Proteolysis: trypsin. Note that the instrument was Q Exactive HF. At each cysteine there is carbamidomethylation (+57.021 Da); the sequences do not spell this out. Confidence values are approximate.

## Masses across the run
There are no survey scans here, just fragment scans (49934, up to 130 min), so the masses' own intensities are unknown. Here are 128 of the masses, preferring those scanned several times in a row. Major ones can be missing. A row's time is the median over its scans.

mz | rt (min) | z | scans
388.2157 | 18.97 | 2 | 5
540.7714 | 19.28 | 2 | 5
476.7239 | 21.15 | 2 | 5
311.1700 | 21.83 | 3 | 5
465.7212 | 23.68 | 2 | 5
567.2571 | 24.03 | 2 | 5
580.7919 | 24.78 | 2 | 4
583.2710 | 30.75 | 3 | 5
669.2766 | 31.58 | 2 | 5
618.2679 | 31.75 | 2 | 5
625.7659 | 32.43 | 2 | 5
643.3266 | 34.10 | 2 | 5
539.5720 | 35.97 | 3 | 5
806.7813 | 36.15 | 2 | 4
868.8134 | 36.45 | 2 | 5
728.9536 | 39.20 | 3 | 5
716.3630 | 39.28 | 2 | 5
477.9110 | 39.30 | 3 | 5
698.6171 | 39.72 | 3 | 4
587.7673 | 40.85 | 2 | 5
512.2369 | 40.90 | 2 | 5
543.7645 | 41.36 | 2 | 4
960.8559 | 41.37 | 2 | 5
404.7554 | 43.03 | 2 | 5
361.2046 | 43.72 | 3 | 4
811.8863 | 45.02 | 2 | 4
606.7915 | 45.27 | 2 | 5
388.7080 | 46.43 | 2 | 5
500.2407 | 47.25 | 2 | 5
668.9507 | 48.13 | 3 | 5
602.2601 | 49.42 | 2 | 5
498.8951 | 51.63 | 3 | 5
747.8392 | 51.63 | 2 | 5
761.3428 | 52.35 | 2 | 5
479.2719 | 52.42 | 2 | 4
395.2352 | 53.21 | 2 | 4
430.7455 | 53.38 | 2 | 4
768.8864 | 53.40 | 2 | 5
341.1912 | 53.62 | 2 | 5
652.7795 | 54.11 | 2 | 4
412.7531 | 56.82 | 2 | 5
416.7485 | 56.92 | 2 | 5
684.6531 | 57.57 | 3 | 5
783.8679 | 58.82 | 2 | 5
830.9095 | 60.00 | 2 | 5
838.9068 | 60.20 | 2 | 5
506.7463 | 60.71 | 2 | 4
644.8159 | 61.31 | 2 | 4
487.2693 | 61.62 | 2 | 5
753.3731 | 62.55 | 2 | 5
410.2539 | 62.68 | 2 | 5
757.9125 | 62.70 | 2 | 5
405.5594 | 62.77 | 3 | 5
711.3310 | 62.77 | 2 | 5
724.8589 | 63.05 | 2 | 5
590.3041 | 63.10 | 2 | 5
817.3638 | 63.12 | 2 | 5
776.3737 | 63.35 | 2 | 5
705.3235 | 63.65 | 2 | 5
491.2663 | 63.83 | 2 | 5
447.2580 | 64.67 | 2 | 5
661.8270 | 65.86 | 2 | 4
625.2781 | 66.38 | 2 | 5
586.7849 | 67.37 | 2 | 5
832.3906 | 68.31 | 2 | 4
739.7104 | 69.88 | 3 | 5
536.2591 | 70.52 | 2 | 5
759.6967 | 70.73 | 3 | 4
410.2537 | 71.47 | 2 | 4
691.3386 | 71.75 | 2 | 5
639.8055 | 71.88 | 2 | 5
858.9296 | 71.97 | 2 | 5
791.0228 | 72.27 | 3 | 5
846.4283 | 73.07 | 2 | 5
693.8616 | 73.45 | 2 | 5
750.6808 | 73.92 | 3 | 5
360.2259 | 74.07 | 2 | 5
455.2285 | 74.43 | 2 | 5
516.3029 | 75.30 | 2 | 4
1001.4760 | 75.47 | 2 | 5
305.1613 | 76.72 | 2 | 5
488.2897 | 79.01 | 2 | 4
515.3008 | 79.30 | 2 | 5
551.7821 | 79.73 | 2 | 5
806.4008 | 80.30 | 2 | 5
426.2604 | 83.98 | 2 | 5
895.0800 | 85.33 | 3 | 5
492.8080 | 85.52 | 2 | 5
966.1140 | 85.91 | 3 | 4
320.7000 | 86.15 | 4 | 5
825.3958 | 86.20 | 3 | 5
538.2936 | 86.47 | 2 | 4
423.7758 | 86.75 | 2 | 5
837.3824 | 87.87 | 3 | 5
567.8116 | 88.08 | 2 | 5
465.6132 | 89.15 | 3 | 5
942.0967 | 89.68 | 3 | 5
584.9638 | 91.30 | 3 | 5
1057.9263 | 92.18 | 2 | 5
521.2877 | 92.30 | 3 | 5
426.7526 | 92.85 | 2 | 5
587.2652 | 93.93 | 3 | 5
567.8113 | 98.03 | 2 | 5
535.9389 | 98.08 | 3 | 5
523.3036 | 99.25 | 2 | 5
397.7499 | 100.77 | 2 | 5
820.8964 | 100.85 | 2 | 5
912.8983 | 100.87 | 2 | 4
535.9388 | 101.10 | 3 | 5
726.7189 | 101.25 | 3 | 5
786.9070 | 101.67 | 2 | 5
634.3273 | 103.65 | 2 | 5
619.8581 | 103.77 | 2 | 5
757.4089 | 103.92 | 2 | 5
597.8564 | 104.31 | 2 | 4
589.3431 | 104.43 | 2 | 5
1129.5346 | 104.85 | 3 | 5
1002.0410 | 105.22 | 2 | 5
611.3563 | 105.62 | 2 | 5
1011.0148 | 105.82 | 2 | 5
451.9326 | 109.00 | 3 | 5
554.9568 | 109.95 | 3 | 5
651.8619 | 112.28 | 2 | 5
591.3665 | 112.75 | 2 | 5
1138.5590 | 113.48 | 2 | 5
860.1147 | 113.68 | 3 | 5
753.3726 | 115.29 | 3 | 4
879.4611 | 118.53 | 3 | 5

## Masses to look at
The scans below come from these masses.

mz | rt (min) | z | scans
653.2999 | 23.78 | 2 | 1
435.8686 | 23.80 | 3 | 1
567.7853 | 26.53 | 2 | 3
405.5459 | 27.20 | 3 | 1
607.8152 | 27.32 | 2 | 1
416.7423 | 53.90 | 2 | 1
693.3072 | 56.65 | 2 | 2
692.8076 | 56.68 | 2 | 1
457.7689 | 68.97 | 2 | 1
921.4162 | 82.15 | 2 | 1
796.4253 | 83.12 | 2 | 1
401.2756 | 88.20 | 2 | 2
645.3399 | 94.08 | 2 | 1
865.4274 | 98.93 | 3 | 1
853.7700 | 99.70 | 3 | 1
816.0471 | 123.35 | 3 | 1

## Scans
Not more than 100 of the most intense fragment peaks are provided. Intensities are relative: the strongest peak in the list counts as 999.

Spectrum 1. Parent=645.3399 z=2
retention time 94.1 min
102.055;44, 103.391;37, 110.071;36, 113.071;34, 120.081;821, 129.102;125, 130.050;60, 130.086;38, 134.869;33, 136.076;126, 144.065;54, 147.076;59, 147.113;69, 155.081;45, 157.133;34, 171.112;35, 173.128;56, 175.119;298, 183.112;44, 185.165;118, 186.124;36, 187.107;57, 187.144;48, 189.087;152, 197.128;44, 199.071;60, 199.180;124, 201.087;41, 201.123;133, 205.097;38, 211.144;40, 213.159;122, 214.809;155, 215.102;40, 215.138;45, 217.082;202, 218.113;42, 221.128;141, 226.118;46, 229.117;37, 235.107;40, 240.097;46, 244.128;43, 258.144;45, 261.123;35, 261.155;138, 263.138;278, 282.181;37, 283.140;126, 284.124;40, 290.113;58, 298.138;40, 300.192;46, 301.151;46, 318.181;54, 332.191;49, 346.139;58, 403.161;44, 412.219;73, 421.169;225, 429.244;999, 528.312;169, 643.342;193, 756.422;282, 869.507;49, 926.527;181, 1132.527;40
Candidates, best first:
- DTFGLIDVPANK, 0.99
Ions assigned: 429.24 [y(4)], 120.08 [imm(F)], 756.42 [y(7)], 421.17 [b(4)], 217.08 [b(2)], 643.34 [y(6)], 926.53 [y(9)], 528.31 [y(5)], 189.09 [a(2)], 261.16 [y(2)], 201.12 [internal-ID-CO], 283.14 [internal-PAN], 129.10 [y(1)-H2O], 412.22 [y(4)-NH3], 147.11 [y(1)], 199.07 [b(2)-H2O], 346.14 [b(3)-H2O], 187.11 [internal-DV-CO], 318.18 [internal-FGL], 869.51 [y(8)], 332.19 [y(3)], 197.13 [internal-VP], 403.16 [b(4)-H2O], 244.13 [y(2)-NH3], 215.10 [internal-DV], 205.10 [internal-FG], 130.09 [y(1)-NH3], 229.12 [internal-ID], 171.11 [internal-GL]

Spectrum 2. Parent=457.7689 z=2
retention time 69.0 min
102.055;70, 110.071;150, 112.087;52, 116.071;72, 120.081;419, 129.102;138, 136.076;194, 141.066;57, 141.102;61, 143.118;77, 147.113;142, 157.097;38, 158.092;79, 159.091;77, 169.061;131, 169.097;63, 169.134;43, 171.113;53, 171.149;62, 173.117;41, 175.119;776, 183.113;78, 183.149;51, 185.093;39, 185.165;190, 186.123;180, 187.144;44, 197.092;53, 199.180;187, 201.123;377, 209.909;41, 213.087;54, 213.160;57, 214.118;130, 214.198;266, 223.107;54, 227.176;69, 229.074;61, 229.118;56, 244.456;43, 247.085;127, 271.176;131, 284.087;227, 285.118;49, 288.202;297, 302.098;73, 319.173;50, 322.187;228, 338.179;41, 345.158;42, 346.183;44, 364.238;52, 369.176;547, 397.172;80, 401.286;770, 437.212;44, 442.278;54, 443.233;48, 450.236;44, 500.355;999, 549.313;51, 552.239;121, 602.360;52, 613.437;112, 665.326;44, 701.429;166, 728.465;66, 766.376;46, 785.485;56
Candidates, best first:
- EGDIVIIR, 0.99
Ions assigned: 500.36 [y(4)], 175.12 [y(1)], 401.29 [y(3)], 201.12 [internal-DI-CO], 288.20 [y(2)], 284.09 [b(3)-H2O], 185.17 [internal-IV-CO], 199.18 [internal-II-CO], 271.18 [y(2)-NH3], 169.06 [b(2)-H2O], 613.44 [y(5)], 397.17 [b(4)-H2O], 158.09 [y(1)-NH3], 302.10 [b(3)], 102.06 [a(1)], 227.18 [internal-II], 728.47 [y(6)], 213.16 [internal-IV], 229.12 [internal-DI], 785.49 [y(7)], 112.09 [imm(R-NH3)]

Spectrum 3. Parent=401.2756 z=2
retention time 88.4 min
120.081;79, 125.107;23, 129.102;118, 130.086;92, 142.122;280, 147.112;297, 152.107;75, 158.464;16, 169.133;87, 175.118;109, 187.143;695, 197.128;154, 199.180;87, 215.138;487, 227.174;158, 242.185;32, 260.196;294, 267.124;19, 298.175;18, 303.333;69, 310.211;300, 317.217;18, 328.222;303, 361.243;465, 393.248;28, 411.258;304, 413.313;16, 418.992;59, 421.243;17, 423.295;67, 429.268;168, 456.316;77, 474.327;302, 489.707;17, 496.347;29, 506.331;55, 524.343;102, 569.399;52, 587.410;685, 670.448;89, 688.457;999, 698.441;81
Candidates, best first:
- ITLLTIK, 0.98
Ions assigned: 688.46 [y(6)], 187.14 [a(2)], 587.41 [y(5)], 215.14 [b(2)], 361.24 [y(3)], 328.22 [b(3)], 474.33 [y(4)], 310.21 [b(3)-H2O], 147.11 [y(1)], 260.20 [y(2)], 429.27 [internal-TLLT], 227.17 [internal-LL], 197.13 [b(2)-H2O], 129.10 [y(1)-H2O], 524.34 [b(5)-H2O], 130.09 [y(1)-NH3], 670.45 [y(6)-H2O], 199.18 [internal-LL-CO], 456.32 [y(4)-H2O], 423.30 [b(4)-H2O], 569.40 [y(5)-H2O], 242.19 [y(2)-H2O]

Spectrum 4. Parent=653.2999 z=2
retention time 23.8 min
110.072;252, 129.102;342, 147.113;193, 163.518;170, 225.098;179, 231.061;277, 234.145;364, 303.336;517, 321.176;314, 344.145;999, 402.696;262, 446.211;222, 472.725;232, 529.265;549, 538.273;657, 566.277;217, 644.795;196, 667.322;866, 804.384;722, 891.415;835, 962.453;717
Candidates, best first:
- DDLASHTSSASSK, 0.99
Ions assigned: 344.15 [b(3)], 667.32 [y(7)], 891.42 [y(9)], 804.38 [y(8)], 962.45 [y(10)], 538.27 [y(11)²⁺], 529.27 [y(11)-H2O²⁺], 234.15 [y(2)], 129.10 [y(1)-H2O], 321.18 [y(3)], 231.06 [b(2)], 402.70 [y(8)²⁺], 110.07 [imm(H)], 472.73 [y(10)-H2O²⁺], 446.21 [y(9)²⁺], 566.28 [y(6)], 147.11 [y(1)], 225.10 [internal-SH]

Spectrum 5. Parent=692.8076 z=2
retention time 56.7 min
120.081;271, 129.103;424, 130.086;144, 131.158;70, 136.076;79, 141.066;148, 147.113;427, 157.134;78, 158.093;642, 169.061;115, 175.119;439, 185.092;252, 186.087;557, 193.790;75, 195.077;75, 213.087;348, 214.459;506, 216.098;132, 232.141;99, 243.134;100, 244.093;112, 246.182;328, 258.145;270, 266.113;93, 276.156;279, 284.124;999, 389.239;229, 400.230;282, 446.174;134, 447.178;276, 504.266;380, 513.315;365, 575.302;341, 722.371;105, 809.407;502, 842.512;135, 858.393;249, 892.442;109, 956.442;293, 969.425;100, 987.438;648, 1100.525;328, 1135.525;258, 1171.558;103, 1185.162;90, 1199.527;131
Candidates, best first:
- NADQM[Oxidation]SFADIEK, 0.99
Ions assigned: 158.09 [a(2)], 186.09 [b(2)], 809.41 [y(7)], 147.11 [y(1)], 129.10 [y(1)-H2O], 504.27 [y(4)], 575.30 [y(5)], 956.44 [y(8)], 276.16 [y(2)], 120.08 [imm(F)], 258.15 [y(2)-H2O], 1135.53 [y(10)-CH4SO], 389.24 [y(3)], 130.09 [y(1)-NH3], 1199.53 [y(10)], 169.06 [b(2)-NH3], 892.44 [y(8)-CH4SO], 722.37 [y(6)]

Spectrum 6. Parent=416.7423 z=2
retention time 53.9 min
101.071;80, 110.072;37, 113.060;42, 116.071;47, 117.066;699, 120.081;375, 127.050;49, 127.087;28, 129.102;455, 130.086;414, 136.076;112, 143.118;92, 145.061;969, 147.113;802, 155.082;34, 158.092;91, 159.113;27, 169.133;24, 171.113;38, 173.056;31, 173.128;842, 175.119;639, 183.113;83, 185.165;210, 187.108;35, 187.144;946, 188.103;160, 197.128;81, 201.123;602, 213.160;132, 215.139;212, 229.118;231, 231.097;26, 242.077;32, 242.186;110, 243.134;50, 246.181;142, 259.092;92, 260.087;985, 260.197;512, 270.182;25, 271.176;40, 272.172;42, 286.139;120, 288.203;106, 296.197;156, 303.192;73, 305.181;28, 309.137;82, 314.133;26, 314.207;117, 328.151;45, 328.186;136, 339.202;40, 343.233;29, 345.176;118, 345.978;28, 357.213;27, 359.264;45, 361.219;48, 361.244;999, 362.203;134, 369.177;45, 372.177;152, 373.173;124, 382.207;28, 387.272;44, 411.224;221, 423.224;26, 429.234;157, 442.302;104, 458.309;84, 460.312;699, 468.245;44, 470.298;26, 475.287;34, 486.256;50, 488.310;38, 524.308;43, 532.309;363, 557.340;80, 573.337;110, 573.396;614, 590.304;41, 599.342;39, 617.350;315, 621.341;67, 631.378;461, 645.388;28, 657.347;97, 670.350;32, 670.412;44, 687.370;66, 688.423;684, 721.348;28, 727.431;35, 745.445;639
Candidates, best first:
- SGDLVTLK, 0.99
Ions assigned: 361.24 [y(3)], 260.09 [b(3)], 145.06 [b(2)], 187.14 [internal-TL-CO], 173.13 [internal-VT-CO], 147.11 [y(1)], 460.31 [y(4)], 117.07 [a(2)], 688.42 [y(6)], 745.45 [y(7)], 573.40 [y(5)], 201.12 [internal-VT], 260.20 [y(2)], 129.10 [y(1)-H2O], 130.09 [y(1)-NH3], 229.12 [internal-DL], 215.14 [internal-TL], 185.17 [internal-LV-CO], 429.23 [internal-DLVT], 296.20 [internal-LVT-H2O], 328.19 [internal-DLV], 213.16 [internal-LV], 373.17 [b(4)], 286.14 [internal-GDL], 345.18 [a(4)], 314.21 [internal-LVT], 242.19 [y(2)-H2O], 442.30 [y(4)-H2O], 183.11 [internal-VT-H2O], 197.13 [internal-TL-H2O], 127.05 [b(2)-H2O], 670.41 [y(6)-H2O], 727.43 [y(7)-H2O], 242.08 [b(3)-H2O], 173.06 [internal-GD], 343.23 [y(3)-H2O]

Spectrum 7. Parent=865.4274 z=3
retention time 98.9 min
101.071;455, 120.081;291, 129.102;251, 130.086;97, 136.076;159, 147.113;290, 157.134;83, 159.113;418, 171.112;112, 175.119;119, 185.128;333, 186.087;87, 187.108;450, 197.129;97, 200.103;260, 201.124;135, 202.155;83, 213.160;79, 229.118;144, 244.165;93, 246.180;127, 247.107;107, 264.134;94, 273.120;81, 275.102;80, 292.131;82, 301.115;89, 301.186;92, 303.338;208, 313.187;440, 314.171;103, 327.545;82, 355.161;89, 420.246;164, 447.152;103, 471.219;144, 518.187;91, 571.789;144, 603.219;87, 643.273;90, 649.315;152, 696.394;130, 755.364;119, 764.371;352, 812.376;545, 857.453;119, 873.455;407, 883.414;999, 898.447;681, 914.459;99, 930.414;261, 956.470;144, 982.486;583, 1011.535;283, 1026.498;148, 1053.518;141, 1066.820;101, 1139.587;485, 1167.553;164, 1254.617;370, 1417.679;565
Candidates, best first:
- SVANSQDIDLVVDANAVAYNSSDVK, 0.90
Ions assigned: 883.41 [y(8)], 982.49 [y(9)], 812.38 [y(7)], 101.07 [imm(Q)], 187.11 [b(2)], 159.11 [a(2)], 147.11 [y(1)], 930.41 [b(9)], 129.10 [y(1)-H2O], 1167.55 [y(11)], 136.08 [imm(Y)], 649.32 [y(6)], 1053.52 [y(10)], 246.18 [y(2)], 314.17 [internal-VVD], 130.09 [y(1)-NH3], 355.16 [b(4)-NH3], 301.12 [internal-DAN], 273.12 [internal-ANS]

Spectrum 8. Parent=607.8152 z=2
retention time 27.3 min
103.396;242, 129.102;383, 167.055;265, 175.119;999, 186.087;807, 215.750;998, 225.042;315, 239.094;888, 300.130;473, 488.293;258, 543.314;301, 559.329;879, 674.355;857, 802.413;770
Candidates, best first:
- ANNLQDAANKR, 0.99
Ions assigned: 175.12 [y(1)], 559.33 [y(5)], 674.36 [y(6)], 186.09 [b(2)], 802.41 [y(7)], 300.13 [b(3)], 488.29 [y(4)]

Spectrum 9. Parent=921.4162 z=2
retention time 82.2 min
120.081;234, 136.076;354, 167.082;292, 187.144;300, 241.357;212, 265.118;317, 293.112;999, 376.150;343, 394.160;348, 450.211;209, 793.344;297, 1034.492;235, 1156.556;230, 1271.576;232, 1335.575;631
Candidates, best first:
- YETIDADQIDDIM[Oxidation]AGR, 0.90
Ions assigned: 293.11 [b(2)], 1335.58 [y(12)], 136.08 [imm(Y)], 394.16 [b(3)], 376.15 [b(3)-H2O], 265.12 [a(2)], 793.34 [y(7)], 1034.49 [y(9)], 1271.58 [y(12)-CH4SO], 1156.56 [y(11)-CH4SO], 450.21 [y(4)]

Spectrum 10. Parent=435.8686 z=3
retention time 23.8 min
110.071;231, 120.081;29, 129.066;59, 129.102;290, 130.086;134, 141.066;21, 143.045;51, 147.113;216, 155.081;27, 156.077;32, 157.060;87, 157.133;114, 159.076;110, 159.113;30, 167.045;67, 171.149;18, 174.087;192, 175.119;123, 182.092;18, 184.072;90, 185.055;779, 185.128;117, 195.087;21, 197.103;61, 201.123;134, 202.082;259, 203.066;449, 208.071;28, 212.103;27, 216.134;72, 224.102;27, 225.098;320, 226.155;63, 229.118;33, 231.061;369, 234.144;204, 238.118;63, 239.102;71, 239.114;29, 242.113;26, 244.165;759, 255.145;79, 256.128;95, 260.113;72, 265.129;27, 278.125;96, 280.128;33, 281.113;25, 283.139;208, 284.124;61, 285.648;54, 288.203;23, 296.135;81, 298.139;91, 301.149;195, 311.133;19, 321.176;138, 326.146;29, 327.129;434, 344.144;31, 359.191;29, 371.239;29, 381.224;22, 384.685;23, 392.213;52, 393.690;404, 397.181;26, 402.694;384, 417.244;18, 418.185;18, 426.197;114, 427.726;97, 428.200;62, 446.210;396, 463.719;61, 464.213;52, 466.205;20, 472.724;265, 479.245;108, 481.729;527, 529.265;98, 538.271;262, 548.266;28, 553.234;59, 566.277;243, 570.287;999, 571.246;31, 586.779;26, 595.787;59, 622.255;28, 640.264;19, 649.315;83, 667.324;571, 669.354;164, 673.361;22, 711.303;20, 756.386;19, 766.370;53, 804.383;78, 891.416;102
The same neutral mass as scan 4, in a different charge state and at about the same time. Shared peaks include that scan's y(3), y(6), y(7), y(8), y(8)²⁺, y(9), y(9)²⁺ and y(11)²⁺.
Candidates, best first:
- DDLASHTSSASSK, 0.99
Ions assigned: 667.32 [y(7)], 481.73 [y(10)²⁺], 203.07 [a(2)], 393.69 [y(8)-H2O²⁺], 446.21 [y(9)²⁺], 402.69 [y(8)²⁺], 231.06 [b(2)], 225.10 [internal-SH], 129.10 [y(1)-H2O], 472.72 [y(10)-H2O²⁺], 538.27 [y(11)²⁺], 566.28 [y(6)], 110.07 [imm(H)], 147.11 [y(1)], 234.14 [y(2)], 321.18 [y(3)], 130.09 [y(1)-NH3], 201.12 [internal-DL-CO], 185.13 [internal-LA], 157.13 [internal-LA-CO], 159.08 [internal-AS], 479.25 [y(5)], 891.42 [y(9)], 529.27 [y(11)-H2O²⁺], 278.13 [internal-ASH-H2O], 649.32 [y(7)-H2O], 296.14 [internal-ASH], 804.38 [y(8)], 216.13 [y(2)-H2O], 197.10 [internal-SH-CO], 595.79 [y(12)²⁺], 392.21 [y(4)], 229.12 [internal-DL], 344.14 [b(3)], 571.25 [b(12)-H2O²⁺], 239.11 [internal-HT], 326.15 [internal-SHT], 548.27 [y(6)-H2O], 586.78 [y(12)-H2O²⁺], 397.18 [internal-ASHT], 141.07 [internal-AS-H2O], 311.13 [b(6)-H2O²⁺]
Likely interfering peptide: NSVPNDPK (2+, m/z 435.72): 202.08 [b(2)], 244.17 [y(2)], 301.15 [b(3)], 359.19 [y(3)], 570.29 [y(5)], 669.35 [y(6)], 756.39 [y(7)]

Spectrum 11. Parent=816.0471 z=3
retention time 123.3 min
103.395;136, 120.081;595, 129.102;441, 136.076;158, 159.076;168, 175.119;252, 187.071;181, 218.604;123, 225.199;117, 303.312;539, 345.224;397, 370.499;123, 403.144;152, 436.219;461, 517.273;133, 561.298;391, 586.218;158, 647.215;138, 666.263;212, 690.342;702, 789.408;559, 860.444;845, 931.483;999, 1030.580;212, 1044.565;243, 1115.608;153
Candidates, best first:
- DADTDEAAAEEAAAALAAVETDIGR, 0.99
Ions assigned: 931.48 [y(9)], 860.44 [y(8)], 690.34 [y(6)], 789.41 [y(7)], 345.22 [y(3)], 561.30 [y(5)], 175.12 [y(1)], 1044.57 [y(10)], 187.07 [b(2)], 159.08 [a(2)], 1115.61 [y(11)], 403.14 [b(4)], 647.22 [b(6)]

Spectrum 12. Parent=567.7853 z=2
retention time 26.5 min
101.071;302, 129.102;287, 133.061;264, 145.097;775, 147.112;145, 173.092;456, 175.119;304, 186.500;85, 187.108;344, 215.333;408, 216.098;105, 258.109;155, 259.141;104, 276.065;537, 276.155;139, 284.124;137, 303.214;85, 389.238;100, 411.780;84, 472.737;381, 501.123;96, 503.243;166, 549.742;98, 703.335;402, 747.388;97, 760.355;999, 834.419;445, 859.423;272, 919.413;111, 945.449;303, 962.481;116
Candidates, best first:
- TAQSTQEIEK, 0.99
Ions assigned: 145.10 [a(2)], 173.09 [b(2)], 834.42 [y(7)], 472.74 [y(8)-H2O²⁺], 945.45 [y(8)-NH3], 101.07 [imm(Q)], 129.10 [y(1)-H2O], 258.11 [internal-QE], 147.11 [y(1)], 276.16 [y(2)], 284.12 [b(3)-NH3], 962.48 [y(8)], 216.10 [internal-QS], 389.24 [y(3)], 747.39 [y(6)]

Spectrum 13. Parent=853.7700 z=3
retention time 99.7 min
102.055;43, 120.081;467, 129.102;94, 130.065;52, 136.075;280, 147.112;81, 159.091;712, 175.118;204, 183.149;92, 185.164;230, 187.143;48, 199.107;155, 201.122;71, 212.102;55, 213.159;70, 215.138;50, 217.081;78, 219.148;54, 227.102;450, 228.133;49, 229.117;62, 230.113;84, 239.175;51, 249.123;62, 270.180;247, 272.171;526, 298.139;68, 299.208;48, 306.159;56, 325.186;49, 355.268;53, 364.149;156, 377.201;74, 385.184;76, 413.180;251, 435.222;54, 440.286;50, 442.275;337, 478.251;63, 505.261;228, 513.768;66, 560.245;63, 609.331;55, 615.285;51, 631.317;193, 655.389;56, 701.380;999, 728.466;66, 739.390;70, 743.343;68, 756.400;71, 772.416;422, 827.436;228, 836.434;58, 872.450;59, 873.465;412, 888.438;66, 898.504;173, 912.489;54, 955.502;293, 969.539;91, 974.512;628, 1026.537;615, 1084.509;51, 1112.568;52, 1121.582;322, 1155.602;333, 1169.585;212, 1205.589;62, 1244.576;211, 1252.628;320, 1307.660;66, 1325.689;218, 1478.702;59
Candidates, best first:
- IVSHATFAQAPEWFTTAPVGATEK, 0.99
Ions assigned: 701.38 [y(7)], 159.09 [imm(W)], 974.51 [y(10)], 1026.54 [b(10)], 120.08 [imm(F)], 227.10 [internal-PE], 772.42 [y(8)], 873.47 [y(9)], 1121.58 [y(11)], 1252.63 [b(12)], 955.50 [b(9)], 413.18 [internal-PEW], 185.16 [a(2)], 505.26 [y(5)], 827.44 [b(8)], 199.11 [internal-PE-CO], 129.10 [y(1)-H2O], 230.11 [internal-GAT], 147.11 [y(1)], 377.20 [y(3)], 756.40 [b(7)], 213.16 [b(2)], 298.14 [internal-APE], 513.77 [b(10)²⁺], 1307.66 [y(12)], 478.25 [b(9)²⁺], 560.25 [internal-PEWF], 249.12 [internal-TF], 609.33 [b(6)], 212.10 [internal-GAT-H2O], 325.19 [internal-APVG], 228.13 [internal-VGA], 102.06 [imm(E)]

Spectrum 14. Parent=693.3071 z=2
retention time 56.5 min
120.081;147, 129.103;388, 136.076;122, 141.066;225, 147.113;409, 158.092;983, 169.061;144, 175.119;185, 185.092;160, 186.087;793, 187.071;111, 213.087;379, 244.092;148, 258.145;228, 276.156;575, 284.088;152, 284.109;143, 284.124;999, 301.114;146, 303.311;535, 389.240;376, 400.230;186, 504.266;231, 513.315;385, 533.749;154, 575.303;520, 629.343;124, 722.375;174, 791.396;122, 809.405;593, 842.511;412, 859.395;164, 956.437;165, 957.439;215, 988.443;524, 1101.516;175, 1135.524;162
Candidates, best first:
- NADQM[Oxidation]SFADIEK at M+1, 0.99
Ions assigned: 158.09 [a(2)], 186.09 [b(2)], 809.41 [y(7)], 276.16 [y(2)], 575.30 [y(5)], 147.11 [y(1)], 129.10 [y(1)-H2O], 389.24 [y(3)], 504.27 [y(4)], 258.15 [y(2)-H2O], 957.44 [y(8)+i], 722.38 [y(6)], 956.44 [y(8)], 1135.52 [y(10)-CH4SO], 533.75 [y(9)-H2O²⁺], 284.09 [b(3)-NH3], 244.09 [internal-DQ], 120.08 [imm(F)], 301.11 [b(3)], 169.06 [b(2)-NH3], 791.40 [y(7)-H2O], 187.07 [internal-AD]

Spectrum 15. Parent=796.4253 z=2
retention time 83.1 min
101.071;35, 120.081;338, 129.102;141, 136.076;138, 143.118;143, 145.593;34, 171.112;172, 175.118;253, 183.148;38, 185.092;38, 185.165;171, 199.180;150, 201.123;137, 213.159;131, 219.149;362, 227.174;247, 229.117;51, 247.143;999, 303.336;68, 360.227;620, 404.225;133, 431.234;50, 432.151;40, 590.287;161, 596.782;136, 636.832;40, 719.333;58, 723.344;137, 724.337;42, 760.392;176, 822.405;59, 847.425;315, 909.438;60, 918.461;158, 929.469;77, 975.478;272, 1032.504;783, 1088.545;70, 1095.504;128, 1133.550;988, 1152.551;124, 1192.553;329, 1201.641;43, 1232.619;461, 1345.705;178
Candidates, best first:
- VFIVTGGASGLGEGTAR, 0.99
Ions assigned: 247.14 [b(2)], 1133.55 [y(13)], 1032.50 [y(12)], 360.23 [b(3)], 1232.62 [y(14)], 219.15 [a(2)], 120.08 [imm(F)], 847.43 [y(9)], 975.48 [y(11)], 175.12 [y(1)], 1345.71 [y(15)], 760.39 [y(8)], 171.11 [internal-GL], 185.17 [internal-IV-CO], 590.29 [y(6)], 918.46 [y(10)], 143.12 [internal-GL-CO], 201.12 [internal-VT], 404.23 [y(4)], 213.16 [internal-IV]

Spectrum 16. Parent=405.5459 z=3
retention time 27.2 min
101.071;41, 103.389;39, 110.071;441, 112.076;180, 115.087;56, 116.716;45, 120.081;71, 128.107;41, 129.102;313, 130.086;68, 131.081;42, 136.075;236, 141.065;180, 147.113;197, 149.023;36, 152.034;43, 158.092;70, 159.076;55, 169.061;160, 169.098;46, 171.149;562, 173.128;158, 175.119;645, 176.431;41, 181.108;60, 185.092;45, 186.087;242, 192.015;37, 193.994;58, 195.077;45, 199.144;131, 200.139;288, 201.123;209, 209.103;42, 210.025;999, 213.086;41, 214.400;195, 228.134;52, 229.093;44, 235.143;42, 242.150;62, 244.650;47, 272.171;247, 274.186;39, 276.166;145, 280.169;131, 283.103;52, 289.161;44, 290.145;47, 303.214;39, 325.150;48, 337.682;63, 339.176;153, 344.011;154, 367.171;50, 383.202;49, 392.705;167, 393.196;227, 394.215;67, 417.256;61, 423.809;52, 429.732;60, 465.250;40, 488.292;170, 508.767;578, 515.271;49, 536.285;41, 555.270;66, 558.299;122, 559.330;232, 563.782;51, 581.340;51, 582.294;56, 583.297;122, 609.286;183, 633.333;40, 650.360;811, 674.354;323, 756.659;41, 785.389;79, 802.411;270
Same neutral mass as scan 8, at another charge and at about the same time. Recurring here: scan 8's b(2), y(1), y(4), y(5), y(6) and y(7).
Candidates, best first:
- ANNLQDAANKR, 0.99
Ions assigned: 175.12 [y(1)], 674.35 [y(6)], 802.41 [y(7)], 186.09 [b(2)], 559.33 [y(5)], 393.20 [y(7)-NH3²⁺], 488.29 [y(4)], 392.71 [y(7)-H2O²⁺], 169.06 [b(2)-NH3], 280.17 [y(5)²⁺], 785.39 [y(7)-NH3], 158.09 [a(2)], 337.68 [y(6)²⁺], 417.26 [y(3)], 283.10 [b(3)-NH3], 563.78 [y(10)-NH3²⁺], 515.27 [y(9)²⁺], 244.65 [y(4)²⁺], 101.07 [imm(Q)], 303.21 [y(2)]

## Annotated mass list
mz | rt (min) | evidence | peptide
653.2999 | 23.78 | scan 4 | DDLASHTSSASSK
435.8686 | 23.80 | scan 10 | DDLASHTSSASSK
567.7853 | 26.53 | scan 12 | TAQSTQEIEK
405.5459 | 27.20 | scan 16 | ANNLQDAANKR
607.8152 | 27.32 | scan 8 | ANNLQDAANKR
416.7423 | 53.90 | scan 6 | SGDLVTLK
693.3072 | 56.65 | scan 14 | NADQM[Oxidation]SFADIEK at M+1
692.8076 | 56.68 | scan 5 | NADQM[Oxidation]SFADIEK
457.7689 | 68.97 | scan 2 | EGDIVIIR
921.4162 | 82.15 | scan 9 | YETIDADQIDDIM[Oxidation]AGR
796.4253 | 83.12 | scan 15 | VFIVTGGASGLGEGTAR
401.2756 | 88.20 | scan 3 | ITLLTIK
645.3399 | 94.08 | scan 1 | DTFGLIDVPANK
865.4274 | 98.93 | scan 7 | SVANSQDIDLVVDANAVAYNSSDVK
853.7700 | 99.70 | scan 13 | IVSHATFAQAPEWFTTAPVGATEK
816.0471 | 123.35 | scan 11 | DADTDEAAAEEAAAALAAVETDIGR